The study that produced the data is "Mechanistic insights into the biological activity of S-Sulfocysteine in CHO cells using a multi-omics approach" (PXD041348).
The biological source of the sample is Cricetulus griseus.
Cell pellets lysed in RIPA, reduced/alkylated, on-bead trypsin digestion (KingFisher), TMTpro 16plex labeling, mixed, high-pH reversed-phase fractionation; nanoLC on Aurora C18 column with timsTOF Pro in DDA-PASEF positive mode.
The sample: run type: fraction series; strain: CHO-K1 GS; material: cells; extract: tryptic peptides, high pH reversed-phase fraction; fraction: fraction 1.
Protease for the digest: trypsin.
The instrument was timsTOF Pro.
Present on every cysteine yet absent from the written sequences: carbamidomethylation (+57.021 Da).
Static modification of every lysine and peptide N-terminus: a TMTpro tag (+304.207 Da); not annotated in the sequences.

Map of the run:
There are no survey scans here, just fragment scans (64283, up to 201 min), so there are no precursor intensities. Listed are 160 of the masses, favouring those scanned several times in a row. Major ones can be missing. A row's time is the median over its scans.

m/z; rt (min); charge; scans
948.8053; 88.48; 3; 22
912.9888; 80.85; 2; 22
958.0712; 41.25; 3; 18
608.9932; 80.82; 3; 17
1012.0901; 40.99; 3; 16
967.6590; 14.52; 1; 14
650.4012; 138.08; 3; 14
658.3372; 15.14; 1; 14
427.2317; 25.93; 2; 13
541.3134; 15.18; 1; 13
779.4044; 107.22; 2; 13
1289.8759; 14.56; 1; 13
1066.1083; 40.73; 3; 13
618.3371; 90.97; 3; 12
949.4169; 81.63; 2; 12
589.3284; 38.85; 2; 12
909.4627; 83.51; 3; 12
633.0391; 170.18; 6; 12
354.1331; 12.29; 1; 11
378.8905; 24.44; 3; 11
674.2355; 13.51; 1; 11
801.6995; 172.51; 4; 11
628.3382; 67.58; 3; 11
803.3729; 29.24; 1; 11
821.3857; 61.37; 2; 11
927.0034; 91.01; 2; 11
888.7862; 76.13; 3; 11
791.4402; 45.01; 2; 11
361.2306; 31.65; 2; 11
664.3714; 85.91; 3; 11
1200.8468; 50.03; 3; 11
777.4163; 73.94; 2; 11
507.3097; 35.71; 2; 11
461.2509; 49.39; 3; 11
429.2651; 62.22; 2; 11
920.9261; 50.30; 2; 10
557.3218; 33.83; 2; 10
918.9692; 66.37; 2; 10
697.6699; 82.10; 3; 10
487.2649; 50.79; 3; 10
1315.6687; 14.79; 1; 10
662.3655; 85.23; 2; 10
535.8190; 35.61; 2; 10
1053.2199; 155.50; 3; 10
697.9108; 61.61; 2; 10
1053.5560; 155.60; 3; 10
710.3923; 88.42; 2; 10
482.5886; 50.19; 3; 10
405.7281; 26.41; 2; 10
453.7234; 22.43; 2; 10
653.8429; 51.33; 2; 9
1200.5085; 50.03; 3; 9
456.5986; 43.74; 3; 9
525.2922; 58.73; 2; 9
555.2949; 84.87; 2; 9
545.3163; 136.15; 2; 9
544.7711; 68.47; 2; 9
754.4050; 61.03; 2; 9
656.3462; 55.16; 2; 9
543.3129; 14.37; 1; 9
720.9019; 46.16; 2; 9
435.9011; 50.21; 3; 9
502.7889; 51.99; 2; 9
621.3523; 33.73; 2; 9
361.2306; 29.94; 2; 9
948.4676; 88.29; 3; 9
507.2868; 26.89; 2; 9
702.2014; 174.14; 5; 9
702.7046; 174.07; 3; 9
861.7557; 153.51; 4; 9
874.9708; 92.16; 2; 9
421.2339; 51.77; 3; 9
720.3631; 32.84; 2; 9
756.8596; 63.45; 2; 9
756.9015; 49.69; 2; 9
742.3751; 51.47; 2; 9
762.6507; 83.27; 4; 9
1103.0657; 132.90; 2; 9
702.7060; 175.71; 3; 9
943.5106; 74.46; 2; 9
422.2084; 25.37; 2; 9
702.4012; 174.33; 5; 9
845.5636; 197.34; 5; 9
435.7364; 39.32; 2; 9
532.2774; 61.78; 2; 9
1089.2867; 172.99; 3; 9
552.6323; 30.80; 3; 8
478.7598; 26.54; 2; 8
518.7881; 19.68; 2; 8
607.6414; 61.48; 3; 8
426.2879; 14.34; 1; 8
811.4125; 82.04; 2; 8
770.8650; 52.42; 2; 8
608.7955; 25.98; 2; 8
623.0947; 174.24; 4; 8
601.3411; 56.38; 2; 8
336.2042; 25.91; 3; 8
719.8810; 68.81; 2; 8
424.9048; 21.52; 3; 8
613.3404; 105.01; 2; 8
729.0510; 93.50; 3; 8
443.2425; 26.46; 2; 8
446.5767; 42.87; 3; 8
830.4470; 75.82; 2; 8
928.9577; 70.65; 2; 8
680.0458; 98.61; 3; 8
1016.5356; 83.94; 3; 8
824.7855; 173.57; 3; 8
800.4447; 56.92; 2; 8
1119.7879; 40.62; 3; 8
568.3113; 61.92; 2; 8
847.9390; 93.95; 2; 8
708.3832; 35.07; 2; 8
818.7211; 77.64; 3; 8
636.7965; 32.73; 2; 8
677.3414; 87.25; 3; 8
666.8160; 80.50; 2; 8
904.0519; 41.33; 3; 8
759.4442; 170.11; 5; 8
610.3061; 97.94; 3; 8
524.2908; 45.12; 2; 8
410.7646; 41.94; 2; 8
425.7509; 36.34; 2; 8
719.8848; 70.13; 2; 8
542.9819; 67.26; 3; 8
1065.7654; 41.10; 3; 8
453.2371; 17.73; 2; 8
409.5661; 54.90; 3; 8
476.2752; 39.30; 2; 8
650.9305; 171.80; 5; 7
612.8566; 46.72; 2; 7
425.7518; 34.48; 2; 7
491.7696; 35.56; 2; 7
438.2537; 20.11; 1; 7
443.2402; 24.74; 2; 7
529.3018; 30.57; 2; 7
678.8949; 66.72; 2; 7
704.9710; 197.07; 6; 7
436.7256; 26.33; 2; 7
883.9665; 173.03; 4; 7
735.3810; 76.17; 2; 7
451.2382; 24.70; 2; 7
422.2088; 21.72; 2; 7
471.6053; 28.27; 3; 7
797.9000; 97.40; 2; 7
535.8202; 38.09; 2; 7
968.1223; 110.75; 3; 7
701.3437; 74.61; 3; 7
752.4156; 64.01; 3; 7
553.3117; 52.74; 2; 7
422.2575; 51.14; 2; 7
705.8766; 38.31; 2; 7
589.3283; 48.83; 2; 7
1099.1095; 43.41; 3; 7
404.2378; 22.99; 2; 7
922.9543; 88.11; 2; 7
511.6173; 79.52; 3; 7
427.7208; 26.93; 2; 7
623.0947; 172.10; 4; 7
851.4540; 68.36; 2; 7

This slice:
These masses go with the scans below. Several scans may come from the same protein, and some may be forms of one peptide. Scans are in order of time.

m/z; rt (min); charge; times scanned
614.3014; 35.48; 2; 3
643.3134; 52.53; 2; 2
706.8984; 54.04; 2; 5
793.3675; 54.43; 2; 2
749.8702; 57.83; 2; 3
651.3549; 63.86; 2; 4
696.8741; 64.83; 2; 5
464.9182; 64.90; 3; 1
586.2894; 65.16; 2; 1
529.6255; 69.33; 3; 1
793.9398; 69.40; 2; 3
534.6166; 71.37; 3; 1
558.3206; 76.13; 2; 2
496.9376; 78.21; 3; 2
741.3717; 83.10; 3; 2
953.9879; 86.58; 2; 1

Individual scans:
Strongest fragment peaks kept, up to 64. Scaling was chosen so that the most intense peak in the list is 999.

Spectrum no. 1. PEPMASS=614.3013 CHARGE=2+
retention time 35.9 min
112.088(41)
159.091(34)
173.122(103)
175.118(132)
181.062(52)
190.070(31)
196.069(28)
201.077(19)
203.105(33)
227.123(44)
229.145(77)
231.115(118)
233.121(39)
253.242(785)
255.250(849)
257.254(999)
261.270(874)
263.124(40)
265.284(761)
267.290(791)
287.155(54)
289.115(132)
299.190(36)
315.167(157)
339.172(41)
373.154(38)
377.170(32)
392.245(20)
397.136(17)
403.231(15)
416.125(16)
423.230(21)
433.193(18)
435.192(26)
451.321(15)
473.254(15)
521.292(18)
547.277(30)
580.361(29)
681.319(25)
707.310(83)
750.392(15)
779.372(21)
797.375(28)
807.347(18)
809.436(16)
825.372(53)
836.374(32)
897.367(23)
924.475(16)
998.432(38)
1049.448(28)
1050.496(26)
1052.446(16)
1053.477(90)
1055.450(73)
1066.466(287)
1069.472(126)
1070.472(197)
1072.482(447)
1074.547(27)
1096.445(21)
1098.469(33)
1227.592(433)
Best hit: SECGSLDR
P(correct): 90%
From: Transport and Golgi organization protein 1 homolog (Mia3, A0A9J7JJW1)
Annotated peaks: y1 = 175.118 | y3 = 403.231 | y5 = 547.277 | y6 = 707.310 | b1 = 392.245 | b2 = 521.292 | b3 = 681.319 | b5 = 825.372 | b7 = 1053.477 | b5-H2O = 807.347 | a5 = 797.375 | precursor = 1227.592 | immonium R-NH3 = 112.088

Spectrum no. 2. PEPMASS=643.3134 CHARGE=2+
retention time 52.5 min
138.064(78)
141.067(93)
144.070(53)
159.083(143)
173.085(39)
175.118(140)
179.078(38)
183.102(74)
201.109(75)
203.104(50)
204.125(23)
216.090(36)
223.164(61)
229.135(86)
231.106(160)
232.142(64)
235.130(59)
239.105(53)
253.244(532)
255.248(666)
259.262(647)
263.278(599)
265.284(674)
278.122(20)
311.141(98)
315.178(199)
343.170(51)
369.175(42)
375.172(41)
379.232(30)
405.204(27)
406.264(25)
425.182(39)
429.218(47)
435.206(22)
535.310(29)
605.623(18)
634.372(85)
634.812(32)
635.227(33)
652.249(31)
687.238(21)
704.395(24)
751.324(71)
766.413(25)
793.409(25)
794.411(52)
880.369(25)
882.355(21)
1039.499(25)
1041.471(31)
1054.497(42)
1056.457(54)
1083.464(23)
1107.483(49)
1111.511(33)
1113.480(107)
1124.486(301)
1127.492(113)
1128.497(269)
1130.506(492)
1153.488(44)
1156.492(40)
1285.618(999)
Best hit: TEVCMEGR
P(correct): 75%
From: Activator of 90 kDa heat shock protein ATPase homolog 1 (Ahsa1, G3H638), if the peptide is right
Annotated peaks: y1 = 175.118 | y2 = 232.142 | y5 = 652.249 | y6 = 751.324 | y7 = 880.369 | b1 = 406.264 | b2 = 535.310 | b3 = 634.372 | b4 = 794.411 | b6 = 1054.497 | b7 = 1111.511 | y3-H2O = 343.170 | y5-NH3 = 635.227 | a4 = 766.413 | precursor-NH3++ = 634.812 | precursor = 1285.618

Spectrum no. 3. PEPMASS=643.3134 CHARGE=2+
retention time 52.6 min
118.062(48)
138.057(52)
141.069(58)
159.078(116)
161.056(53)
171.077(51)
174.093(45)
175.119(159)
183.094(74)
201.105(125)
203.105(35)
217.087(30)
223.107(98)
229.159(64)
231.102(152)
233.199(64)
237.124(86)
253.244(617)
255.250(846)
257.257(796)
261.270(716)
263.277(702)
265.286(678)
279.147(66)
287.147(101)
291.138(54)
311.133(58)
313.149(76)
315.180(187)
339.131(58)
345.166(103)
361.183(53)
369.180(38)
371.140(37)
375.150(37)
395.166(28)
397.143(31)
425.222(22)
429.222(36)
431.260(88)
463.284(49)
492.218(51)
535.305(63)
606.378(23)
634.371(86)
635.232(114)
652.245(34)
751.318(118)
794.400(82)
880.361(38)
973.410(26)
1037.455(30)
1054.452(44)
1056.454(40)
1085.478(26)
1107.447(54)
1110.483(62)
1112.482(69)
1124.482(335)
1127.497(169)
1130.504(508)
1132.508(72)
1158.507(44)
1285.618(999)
Best hit: TEVCMEGR
P(correct): 85%
From: Activator of 90 kDa heat shock protein ATPase homolog 1 (Ahsa1, G3H638)
Annotated peaks: y1 = 175.119 | y3 = 361.183 | y4 = 492.218 | y5 = 652.245 | y6 = 751.318 | y7 = 880.361 | b2 = 535.305 | b3 = 634.371 | b4 = 794.400 | y5-NH3 = 635.232 | a3 = 606.378 | precursor = 1285.618

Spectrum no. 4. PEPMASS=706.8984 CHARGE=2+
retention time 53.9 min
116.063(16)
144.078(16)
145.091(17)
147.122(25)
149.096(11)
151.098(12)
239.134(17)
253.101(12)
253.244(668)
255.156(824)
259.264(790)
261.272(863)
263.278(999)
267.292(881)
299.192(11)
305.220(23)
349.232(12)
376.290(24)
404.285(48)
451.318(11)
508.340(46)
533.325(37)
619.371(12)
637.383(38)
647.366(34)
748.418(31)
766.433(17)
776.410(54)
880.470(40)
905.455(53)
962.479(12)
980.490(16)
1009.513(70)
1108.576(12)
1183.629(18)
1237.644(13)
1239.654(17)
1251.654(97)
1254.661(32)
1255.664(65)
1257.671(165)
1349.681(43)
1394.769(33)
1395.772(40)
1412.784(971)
Best hit: VENEEGK
P(correct): 90%
From: Activator of 90 kDa heat shock protein ATPase homolog 1 (Ahsa1, G3H638)
Annotated peaks: y1 = 451.318 | y2 = 508.340 | y3 = 637.383 | y4 = 766.433 | y5 = 880.470 | y6 = 1009.513 | b1 = 404.285 | b2 = 533.325 | b3 = 647.366 | b4 = 776.410 | b5 = 905.455 | b6 = 962.479 | y4-H2O = 748.418 | a1 = 376.290 | a3 = 619.371 | precursor = 1412.784

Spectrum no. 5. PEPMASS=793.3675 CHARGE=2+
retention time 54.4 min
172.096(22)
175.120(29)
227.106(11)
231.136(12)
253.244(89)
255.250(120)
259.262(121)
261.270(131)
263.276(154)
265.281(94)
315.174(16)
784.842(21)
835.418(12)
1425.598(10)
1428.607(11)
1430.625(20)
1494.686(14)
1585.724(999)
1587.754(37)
Best hit: NGETEVCMEGR
P(correct): 60%
From: Activator of 90 kDa heat shock protein ATPase homolog 1 (Ahsa1, G3H638), if the peptide is right
Annotated peaks: y1 = 175.120 | b5 = 835.418 | precursor-NH3++ = 784.842 | precursor = 1585.724

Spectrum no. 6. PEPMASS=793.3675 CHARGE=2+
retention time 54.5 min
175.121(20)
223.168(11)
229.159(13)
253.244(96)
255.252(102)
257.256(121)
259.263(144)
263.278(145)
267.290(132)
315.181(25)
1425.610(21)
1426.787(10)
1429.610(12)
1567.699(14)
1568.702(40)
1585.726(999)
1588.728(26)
Best hit: NGETEVCMEGR
P(correct): 60%
From: Activator of 90 kDa heat shock protein ATPase homolog 1 (Ahsa1, G3H638), if the peptide is right
Annotated peaks: y1 = 175.121 | precursor = 1585.726

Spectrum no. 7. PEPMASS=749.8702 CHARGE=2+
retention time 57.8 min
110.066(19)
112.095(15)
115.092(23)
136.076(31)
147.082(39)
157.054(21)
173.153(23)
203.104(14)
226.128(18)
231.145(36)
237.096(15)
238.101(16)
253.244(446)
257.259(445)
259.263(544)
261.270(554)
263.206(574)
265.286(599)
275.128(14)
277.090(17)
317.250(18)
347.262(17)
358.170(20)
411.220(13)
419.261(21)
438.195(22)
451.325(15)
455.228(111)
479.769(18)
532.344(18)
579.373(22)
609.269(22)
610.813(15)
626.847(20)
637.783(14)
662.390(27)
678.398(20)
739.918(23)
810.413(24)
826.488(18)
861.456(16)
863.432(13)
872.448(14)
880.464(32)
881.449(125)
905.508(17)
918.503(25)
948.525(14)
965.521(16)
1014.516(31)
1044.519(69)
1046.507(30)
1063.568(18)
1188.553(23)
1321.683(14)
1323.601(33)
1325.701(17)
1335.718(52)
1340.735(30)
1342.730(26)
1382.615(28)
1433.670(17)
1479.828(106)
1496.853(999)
Best hit: TETSSAYPPQN
P(correct): 55%
From: Transport and Golgi organization protein 1 homolog (Mia3, A0A9J7JJW1), if the peptide is right
Annotated peaks: y3 = 358.170 | y4 = 455.228 | b5 = 810.413 | b6 = 881.449 | b7 = 1044.519 | y4-NH3 = 438.195 | b6-H2O = 863.432 | immonium Y = 136.076

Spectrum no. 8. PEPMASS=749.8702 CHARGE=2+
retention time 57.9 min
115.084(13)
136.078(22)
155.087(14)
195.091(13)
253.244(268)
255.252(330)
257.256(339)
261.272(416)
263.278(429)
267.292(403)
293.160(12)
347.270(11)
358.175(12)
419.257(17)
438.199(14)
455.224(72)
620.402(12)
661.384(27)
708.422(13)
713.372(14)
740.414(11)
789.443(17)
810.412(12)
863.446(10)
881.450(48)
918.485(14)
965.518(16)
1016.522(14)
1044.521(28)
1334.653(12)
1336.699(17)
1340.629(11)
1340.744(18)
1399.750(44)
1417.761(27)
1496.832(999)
Best hit: TETSSAYPPQN
P(correct): 85%
From: Transport and Golgi organization protein 1 homolog (Mia3, A0A9J7JJW1)
Annotated peaks: y3 = 358.175 | y4 = 455.224 | b5 = 810.412 | b6 = 881.450 | b7 = 1044.521 | y4-NH3 = 438.199 | b6-H2O = 863.446 | a7 = 1016.522 | immonium Y = 136.078

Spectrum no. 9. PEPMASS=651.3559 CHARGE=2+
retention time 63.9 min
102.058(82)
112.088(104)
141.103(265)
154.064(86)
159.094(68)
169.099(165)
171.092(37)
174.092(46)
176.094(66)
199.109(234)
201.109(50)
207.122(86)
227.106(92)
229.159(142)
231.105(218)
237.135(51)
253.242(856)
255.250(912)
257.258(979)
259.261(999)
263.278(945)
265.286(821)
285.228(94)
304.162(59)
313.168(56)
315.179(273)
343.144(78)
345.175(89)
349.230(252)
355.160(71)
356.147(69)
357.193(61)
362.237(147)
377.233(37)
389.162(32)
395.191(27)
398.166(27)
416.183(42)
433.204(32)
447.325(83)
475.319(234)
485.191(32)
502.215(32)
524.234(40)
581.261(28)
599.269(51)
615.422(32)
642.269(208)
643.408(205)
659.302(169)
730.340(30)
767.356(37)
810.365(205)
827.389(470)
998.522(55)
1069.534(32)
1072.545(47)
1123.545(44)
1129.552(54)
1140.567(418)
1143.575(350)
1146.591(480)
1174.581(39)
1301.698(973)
Best hit: GIPAPEEER
P(correct): 90%
From: Activator of 90 kDa heat shock protein ATPase homolog 1 (Ahsa1, G3H638)
Annotated peaks: y2 = 304.162 | y3 = 433.204 | y5 = 659.302 | y6 = 730.340 | y7 = 827.389 | b1 = 362.237 | b2 = 475.319 | b4 = 643.408 | y3-NH3 = 416.183 | y5-NH3 = 642.269 | y7-NH3 = 810.365 | a2 = 447.325 | precursor = 1301.698 | immonium R-NH3 = 112.088

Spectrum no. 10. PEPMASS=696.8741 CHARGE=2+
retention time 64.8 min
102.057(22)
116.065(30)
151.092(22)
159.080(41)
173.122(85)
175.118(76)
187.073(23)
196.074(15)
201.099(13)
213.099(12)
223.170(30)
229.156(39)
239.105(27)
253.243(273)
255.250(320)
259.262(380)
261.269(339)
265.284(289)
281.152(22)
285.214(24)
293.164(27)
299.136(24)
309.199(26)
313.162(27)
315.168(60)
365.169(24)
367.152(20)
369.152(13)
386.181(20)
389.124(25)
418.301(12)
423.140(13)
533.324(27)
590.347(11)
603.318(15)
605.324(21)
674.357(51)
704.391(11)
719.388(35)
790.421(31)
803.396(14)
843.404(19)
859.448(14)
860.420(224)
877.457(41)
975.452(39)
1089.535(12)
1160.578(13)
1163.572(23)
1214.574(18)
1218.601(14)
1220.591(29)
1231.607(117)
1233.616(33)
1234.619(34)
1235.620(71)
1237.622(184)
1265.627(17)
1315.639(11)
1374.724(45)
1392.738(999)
Best hit: LDGEASINNR
P(correct): 90%
From: Activator of 90 kDa heat shock protein ATPase homolog 1 (Ahsa1, G3H638)
Annotated peaks: y1 = 175.118 | y5 = 603.318 | y6 = 674.357 | y7 = 803.396 | y8 = 860.420 | y9 = 975.452 | b1 = 418.301 | b2 = 533.324 | b3 = 590.347 | b4 = 719.388 | b5 = 790.421 | b6 = 877.457 | y3-NH3 = 386.181 | y5-H2O++ = 293.164 | y8-NH3 = 843.404 | b6-H2O = 859.448 | precursor = 1392.738

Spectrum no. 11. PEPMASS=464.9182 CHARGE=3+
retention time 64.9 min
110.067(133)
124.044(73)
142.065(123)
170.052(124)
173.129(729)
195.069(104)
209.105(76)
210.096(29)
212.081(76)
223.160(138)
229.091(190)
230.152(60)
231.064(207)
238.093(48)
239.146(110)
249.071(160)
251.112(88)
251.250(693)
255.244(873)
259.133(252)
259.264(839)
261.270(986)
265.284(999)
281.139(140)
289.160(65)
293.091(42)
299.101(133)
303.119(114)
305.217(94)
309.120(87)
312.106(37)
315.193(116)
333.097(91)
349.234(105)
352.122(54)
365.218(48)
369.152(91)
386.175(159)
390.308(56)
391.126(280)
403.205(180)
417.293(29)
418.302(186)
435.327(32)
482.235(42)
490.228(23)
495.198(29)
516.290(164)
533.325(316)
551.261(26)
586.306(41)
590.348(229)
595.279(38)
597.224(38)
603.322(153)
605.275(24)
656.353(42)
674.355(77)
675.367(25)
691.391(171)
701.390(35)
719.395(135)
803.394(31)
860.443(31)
The same neutral mass as scan 10, at another charge and at about the same time. The peaks in common include that scan's b1, b2, b3, b4, y5, y6 and y7.
Best hit: LDGEASINNR
P(correct): 99%
From: Activator of 90 kDa heat shock protein ATPase homolog 1 (Ahsa1, G3H638)
Annotated peaks: y2 = 289.160 | y3 = 403.205 | y4 = 516.290 | y5 = 603.322 | y6 = 674.355 | y7 = 803.394 | b1 = 418.302 | b2 = 533.325 | b3 = 590.348 | b4 = 719.395 | y3-NH3 = 386.175 | y5-NH3 = 586.306 | y6-H2O = 656.353 | b4-H2O = 701.390 | a1 = 390.308 | a4 = 691.391 | tag ion = 305.217

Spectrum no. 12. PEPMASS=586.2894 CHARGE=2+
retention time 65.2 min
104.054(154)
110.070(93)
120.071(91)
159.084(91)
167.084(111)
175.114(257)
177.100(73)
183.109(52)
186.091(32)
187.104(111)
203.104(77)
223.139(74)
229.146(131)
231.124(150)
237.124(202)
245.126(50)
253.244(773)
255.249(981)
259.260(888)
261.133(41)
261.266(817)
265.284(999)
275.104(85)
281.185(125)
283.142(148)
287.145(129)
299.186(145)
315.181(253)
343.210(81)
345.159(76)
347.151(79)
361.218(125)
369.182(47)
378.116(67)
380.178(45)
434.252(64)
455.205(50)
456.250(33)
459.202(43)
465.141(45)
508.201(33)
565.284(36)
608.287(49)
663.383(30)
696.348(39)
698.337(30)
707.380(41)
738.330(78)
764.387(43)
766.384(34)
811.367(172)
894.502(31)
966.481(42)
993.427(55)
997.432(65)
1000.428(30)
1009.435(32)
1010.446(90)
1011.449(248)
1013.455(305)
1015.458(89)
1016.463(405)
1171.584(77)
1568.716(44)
Best hit: not identified

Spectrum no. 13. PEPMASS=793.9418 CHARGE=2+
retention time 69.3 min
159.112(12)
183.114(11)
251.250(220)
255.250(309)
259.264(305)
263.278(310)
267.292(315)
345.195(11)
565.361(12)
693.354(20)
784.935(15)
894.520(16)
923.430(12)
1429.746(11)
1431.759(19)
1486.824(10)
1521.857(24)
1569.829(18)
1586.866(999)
Best hit: CEVTEVNK
P(correct): 90%
From: Activator of 90 kDa heat shock protein ATPase homolog 1 (Ahsa1, G3H638)
Annotated peaks: y2 = 565.361 | y5 = 894.520 | b3 = 693.354 | b5 = 923.430 | precursor-H2O++ = 784.935 | precursor = 1586.866

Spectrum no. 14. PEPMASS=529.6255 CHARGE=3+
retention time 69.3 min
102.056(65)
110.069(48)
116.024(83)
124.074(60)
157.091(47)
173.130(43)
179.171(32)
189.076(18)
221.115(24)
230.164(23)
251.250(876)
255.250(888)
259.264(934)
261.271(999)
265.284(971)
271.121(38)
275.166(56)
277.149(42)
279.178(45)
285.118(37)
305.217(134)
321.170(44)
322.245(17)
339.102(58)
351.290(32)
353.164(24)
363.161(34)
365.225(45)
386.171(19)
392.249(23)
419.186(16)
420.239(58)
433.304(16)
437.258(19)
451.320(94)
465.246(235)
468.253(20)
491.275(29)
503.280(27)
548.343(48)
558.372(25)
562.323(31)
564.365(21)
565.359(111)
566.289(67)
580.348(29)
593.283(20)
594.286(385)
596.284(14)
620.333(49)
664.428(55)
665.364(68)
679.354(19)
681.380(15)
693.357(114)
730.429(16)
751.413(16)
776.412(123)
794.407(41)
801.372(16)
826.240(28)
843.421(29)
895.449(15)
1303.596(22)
Best hit: CEVTEVNK
P(correct): 99%
From: Activator of 90 kDa heat shock protein ATPase homolog 1 (Ahsa1, G3H638)
Annotated peaks: y1 = 451.320 | y2 = 565.359 | y3 = 664.428 | b1 = 465.246 | b2 = 594.286 | b3 = 693.357 | b4 = 794.407 | y2-NH3 = 548.343 | a1 = 437.258 | a2 = 566.289 | a3 = 665.364 | immonium E = 102.056 | tag ion = 305.217

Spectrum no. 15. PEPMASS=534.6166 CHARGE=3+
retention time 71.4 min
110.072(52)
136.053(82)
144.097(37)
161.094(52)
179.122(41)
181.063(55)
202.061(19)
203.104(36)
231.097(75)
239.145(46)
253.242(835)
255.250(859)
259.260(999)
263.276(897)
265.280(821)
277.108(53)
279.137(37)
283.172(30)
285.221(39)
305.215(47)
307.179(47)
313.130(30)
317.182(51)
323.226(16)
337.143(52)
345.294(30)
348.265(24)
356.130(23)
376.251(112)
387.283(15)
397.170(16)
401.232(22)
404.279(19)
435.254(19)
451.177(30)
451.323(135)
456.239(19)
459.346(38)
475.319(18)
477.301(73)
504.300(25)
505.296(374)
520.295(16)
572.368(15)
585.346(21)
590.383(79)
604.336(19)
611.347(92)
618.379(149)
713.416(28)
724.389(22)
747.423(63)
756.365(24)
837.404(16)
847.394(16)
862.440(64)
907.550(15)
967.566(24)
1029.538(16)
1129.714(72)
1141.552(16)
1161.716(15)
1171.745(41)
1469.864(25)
Best hit: AELEDECK
P(correct): 99%
From: Transport and Golgi organization protein 1 homolog (Mia3, A0A9J7JJW1)
Annotated peaks: y1 = 451.323 | y2 = 611.347 | b1 = 376.251 | b2 = 505.296 | b3 = 618.379 | b4 = 747.423 | b5 = 862.440 | y4-H2O = 837.404 | a2 = 477.301 | a3 = 590.383 | tag ion = 305.215

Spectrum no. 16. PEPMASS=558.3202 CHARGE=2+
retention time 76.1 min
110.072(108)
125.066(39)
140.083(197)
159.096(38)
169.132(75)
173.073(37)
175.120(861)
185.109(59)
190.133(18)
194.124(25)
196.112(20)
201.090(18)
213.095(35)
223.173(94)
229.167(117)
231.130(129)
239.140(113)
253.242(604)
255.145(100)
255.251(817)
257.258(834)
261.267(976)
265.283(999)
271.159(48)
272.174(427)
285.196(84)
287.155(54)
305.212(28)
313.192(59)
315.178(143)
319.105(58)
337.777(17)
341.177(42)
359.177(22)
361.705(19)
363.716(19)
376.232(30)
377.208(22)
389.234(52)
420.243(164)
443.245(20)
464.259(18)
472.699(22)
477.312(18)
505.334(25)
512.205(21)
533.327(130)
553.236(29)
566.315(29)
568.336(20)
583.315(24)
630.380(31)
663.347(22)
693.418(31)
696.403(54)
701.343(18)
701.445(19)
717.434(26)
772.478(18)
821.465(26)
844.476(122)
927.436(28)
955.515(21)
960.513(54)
Best hit: DLPVDPR
P(correct): 95%
From: Transport and Golgi organization protein 1 homolog (Mia3, A0A9J7JJW1)
Annotated peaks: y1 = 175.120 | y2 = 272.174 | y5 = 583.315 | y6 = 696.403 | b1 = 420.243 | b2 = 533.327 | b3 = 630.380 | b5 = 844.476 | y2-NH3 = 255.145 | a2 = 505.334

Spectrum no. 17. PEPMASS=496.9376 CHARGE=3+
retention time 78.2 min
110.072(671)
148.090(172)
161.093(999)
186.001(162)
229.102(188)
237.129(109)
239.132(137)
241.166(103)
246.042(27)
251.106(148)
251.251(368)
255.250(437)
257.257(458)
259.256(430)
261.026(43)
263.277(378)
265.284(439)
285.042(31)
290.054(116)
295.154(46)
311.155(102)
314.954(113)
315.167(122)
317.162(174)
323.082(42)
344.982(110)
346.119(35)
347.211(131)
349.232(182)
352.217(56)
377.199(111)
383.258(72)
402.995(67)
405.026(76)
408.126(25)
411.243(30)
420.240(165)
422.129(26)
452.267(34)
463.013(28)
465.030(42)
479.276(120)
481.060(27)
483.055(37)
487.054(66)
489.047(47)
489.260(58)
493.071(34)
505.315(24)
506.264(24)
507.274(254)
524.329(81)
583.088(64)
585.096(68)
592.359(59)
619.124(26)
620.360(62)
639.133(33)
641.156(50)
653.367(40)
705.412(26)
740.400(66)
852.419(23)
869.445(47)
Best hit: DSIESELVHR
P(correct): 99%
From: Transport and Golgi organization protein 1 homolog (Mia3, A0A9J7JJW1)
Annotated peaks: y3 = 411.243 | y4 = 524.329 | y5 = 653.367 | y6 = 740.400 | y7 = 869.445 | b1 = 420.240 | b2 = 507.274 | b3 = 620.360 | y2-NH3 = 295.154 | y7-NH3 = 852.419 | b2-H2O = 489.260 | a2 = 479.276 | a3 = 592.359 | immonium H = 110.072

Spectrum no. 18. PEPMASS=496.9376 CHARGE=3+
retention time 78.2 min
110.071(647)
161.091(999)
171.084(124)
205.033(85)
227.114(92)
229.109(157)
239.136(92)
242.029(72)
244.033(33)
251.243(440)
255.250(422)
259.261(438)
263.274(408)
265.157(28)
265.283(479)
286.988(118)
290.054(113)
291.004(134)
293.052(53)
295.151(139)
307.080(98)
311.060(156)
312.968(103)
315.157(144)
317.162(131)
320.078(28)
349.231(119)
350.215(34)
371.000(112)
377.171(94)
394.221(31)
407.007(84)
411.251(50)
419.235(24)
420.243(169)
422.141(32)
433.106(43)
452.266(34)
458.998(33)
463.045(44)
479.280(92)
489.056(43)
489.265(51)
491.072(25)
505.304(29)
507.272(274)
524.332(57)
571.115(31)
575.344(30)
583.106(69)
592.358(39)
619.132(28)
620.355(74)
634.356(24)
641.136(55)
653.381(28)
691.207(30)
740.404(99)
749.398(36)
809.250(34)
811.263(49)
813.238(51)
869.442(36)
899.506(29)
The same precursor as scan 17 and at about the same time. Shared peaks include scan 17's b1, b2, b3, y3, y4, y5, y6 and y7.
Best hit: DSIESELVHR
P(correct): 99%
From: Transport and Golgi organization protein 1 homolog (Mia3, A0A9J7JJW1)
Annotated peaks: y3 = 411.251 | y4 = 524.332 | y5 = 653.381 | y6 = 740.404 | y7 = 869.442 | b1 = 420.243 | b2 = 507.272 | b3 = 620.355 | b4 = 749.398 | y2-NH3 = 295.151 | y3-NH3 = 394.221 | b2-H2O = 489.265 | a2 = 479.280 | a3 = 592.358 | immonium H = 110.071

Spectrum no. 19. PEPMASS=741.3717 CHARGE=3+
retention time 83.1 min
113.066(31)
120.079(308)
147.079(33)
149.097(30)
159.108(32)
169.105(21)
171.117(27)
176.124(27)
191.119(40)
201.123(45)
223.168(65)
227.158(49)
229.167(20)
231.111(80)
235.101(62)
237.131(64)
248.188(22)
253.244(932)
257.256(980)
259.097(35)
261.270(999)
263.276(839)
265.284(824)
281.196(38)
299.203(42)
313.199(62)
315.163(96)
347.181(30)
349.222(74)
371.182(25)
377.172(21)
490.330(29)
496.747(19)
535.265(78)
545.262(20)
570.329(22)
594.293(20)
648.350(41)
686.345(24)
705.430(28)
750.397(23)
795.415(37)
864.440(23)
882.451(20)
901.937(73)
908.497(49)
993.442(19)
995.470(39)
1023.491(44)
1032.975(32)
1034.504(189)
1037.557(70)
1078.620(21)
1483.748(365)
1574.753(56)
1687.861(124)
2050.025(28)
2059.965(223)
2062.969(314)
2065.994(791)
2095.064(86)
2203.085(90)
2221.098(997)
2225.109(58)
Best hit: DDIFSSSEEEGKDR
P(correct): 90%
From: Emerin (Emd, A0A061HX07)
Annotated peaks: y5 = 908.497 | y6 = 1037.557 | y11 = 1574.753 | y12 = 1687.861 | y13++ = 901.937 | b2 = 535.265 | b3 = 648.350 | b4 = 795.415 | b5 = 882.451 | y3-NH3 = 705.430 | b5-H2O = 864.440 | immonium F = 120.079

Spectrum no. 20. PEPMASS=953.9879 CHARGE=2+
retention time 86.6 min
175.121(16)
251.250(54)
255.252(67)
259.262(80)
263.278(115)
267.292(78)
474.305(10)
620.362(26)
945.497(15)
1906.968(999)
Best hit: DSLPQENTEDLSVR
P(correct): 60%
From: Transport and Golgi organization protein 1 homolog (Mia3, A0A9J7JJW1), if the peptide is right
Annotated peaks: y1 = 175.121 | y4 = 474.305 | b3 = 620.362 | precursor = 1906.968

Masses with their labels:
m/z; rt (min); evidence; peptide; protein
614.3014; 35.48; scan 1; SECGSLDR; Mia3
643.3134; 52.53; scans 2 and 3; TEVCMEGR; Ahsa1
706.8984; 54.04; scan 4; VENEEGK; Ahsa1
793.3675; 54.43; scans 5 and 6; NGETEVCMEGR (uncertain); Ahsa1, if the peptide is right
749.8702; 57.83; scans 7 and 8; TETSSAYPPQN; Mia3
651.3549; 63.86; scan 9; GIPAPEEER; Ahsa1
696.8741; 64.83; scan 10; LDGEASINNR; Ahsa1
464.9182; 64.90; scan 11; LDGEASINNR; Ahsa1
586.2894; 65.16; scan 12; unassigned; -
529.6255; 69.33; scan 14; CEVTEVNK; Ahsa1
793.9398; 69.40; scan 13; CEVTEVNK; Ahsa1
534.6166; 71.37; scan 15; AELEDECK; Mia3
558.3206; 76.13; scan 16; DLPVDPR; Mia3
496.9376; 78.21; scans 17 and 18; DSIESELVHR; Mia3
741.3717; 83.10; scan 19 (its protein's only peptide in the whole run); DDIFSSSEEEGKDR; Emd (rests on one peptide)
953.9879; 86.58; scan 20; DSLPQENTEDLSVR (uncertain); Mia3, if the peptide is right

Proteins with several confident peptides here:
- Scans 1, 8, 15, 16, 17 and 18: 5 peptides of Transport and Golgi organization protein 1 homolog (Mia3, A0A9J7JJW1). These scans cover residues 491-501, 548-557, 1535-1542, 1729-1736 and 1876-1882 of its 1957 residues. Scans 7 and 20 may belong here too.
- Scans 3, 4, 9, 10, 11, 13 and 14: 5 peptides of Activator of 90 kDa heat shock protein ATPase homolog 1 (Ahsa1, G3H638). These scans cover residues 49-73 and 298-314 of its 338 residues. Scans 2, 5 and 6 may belong here too.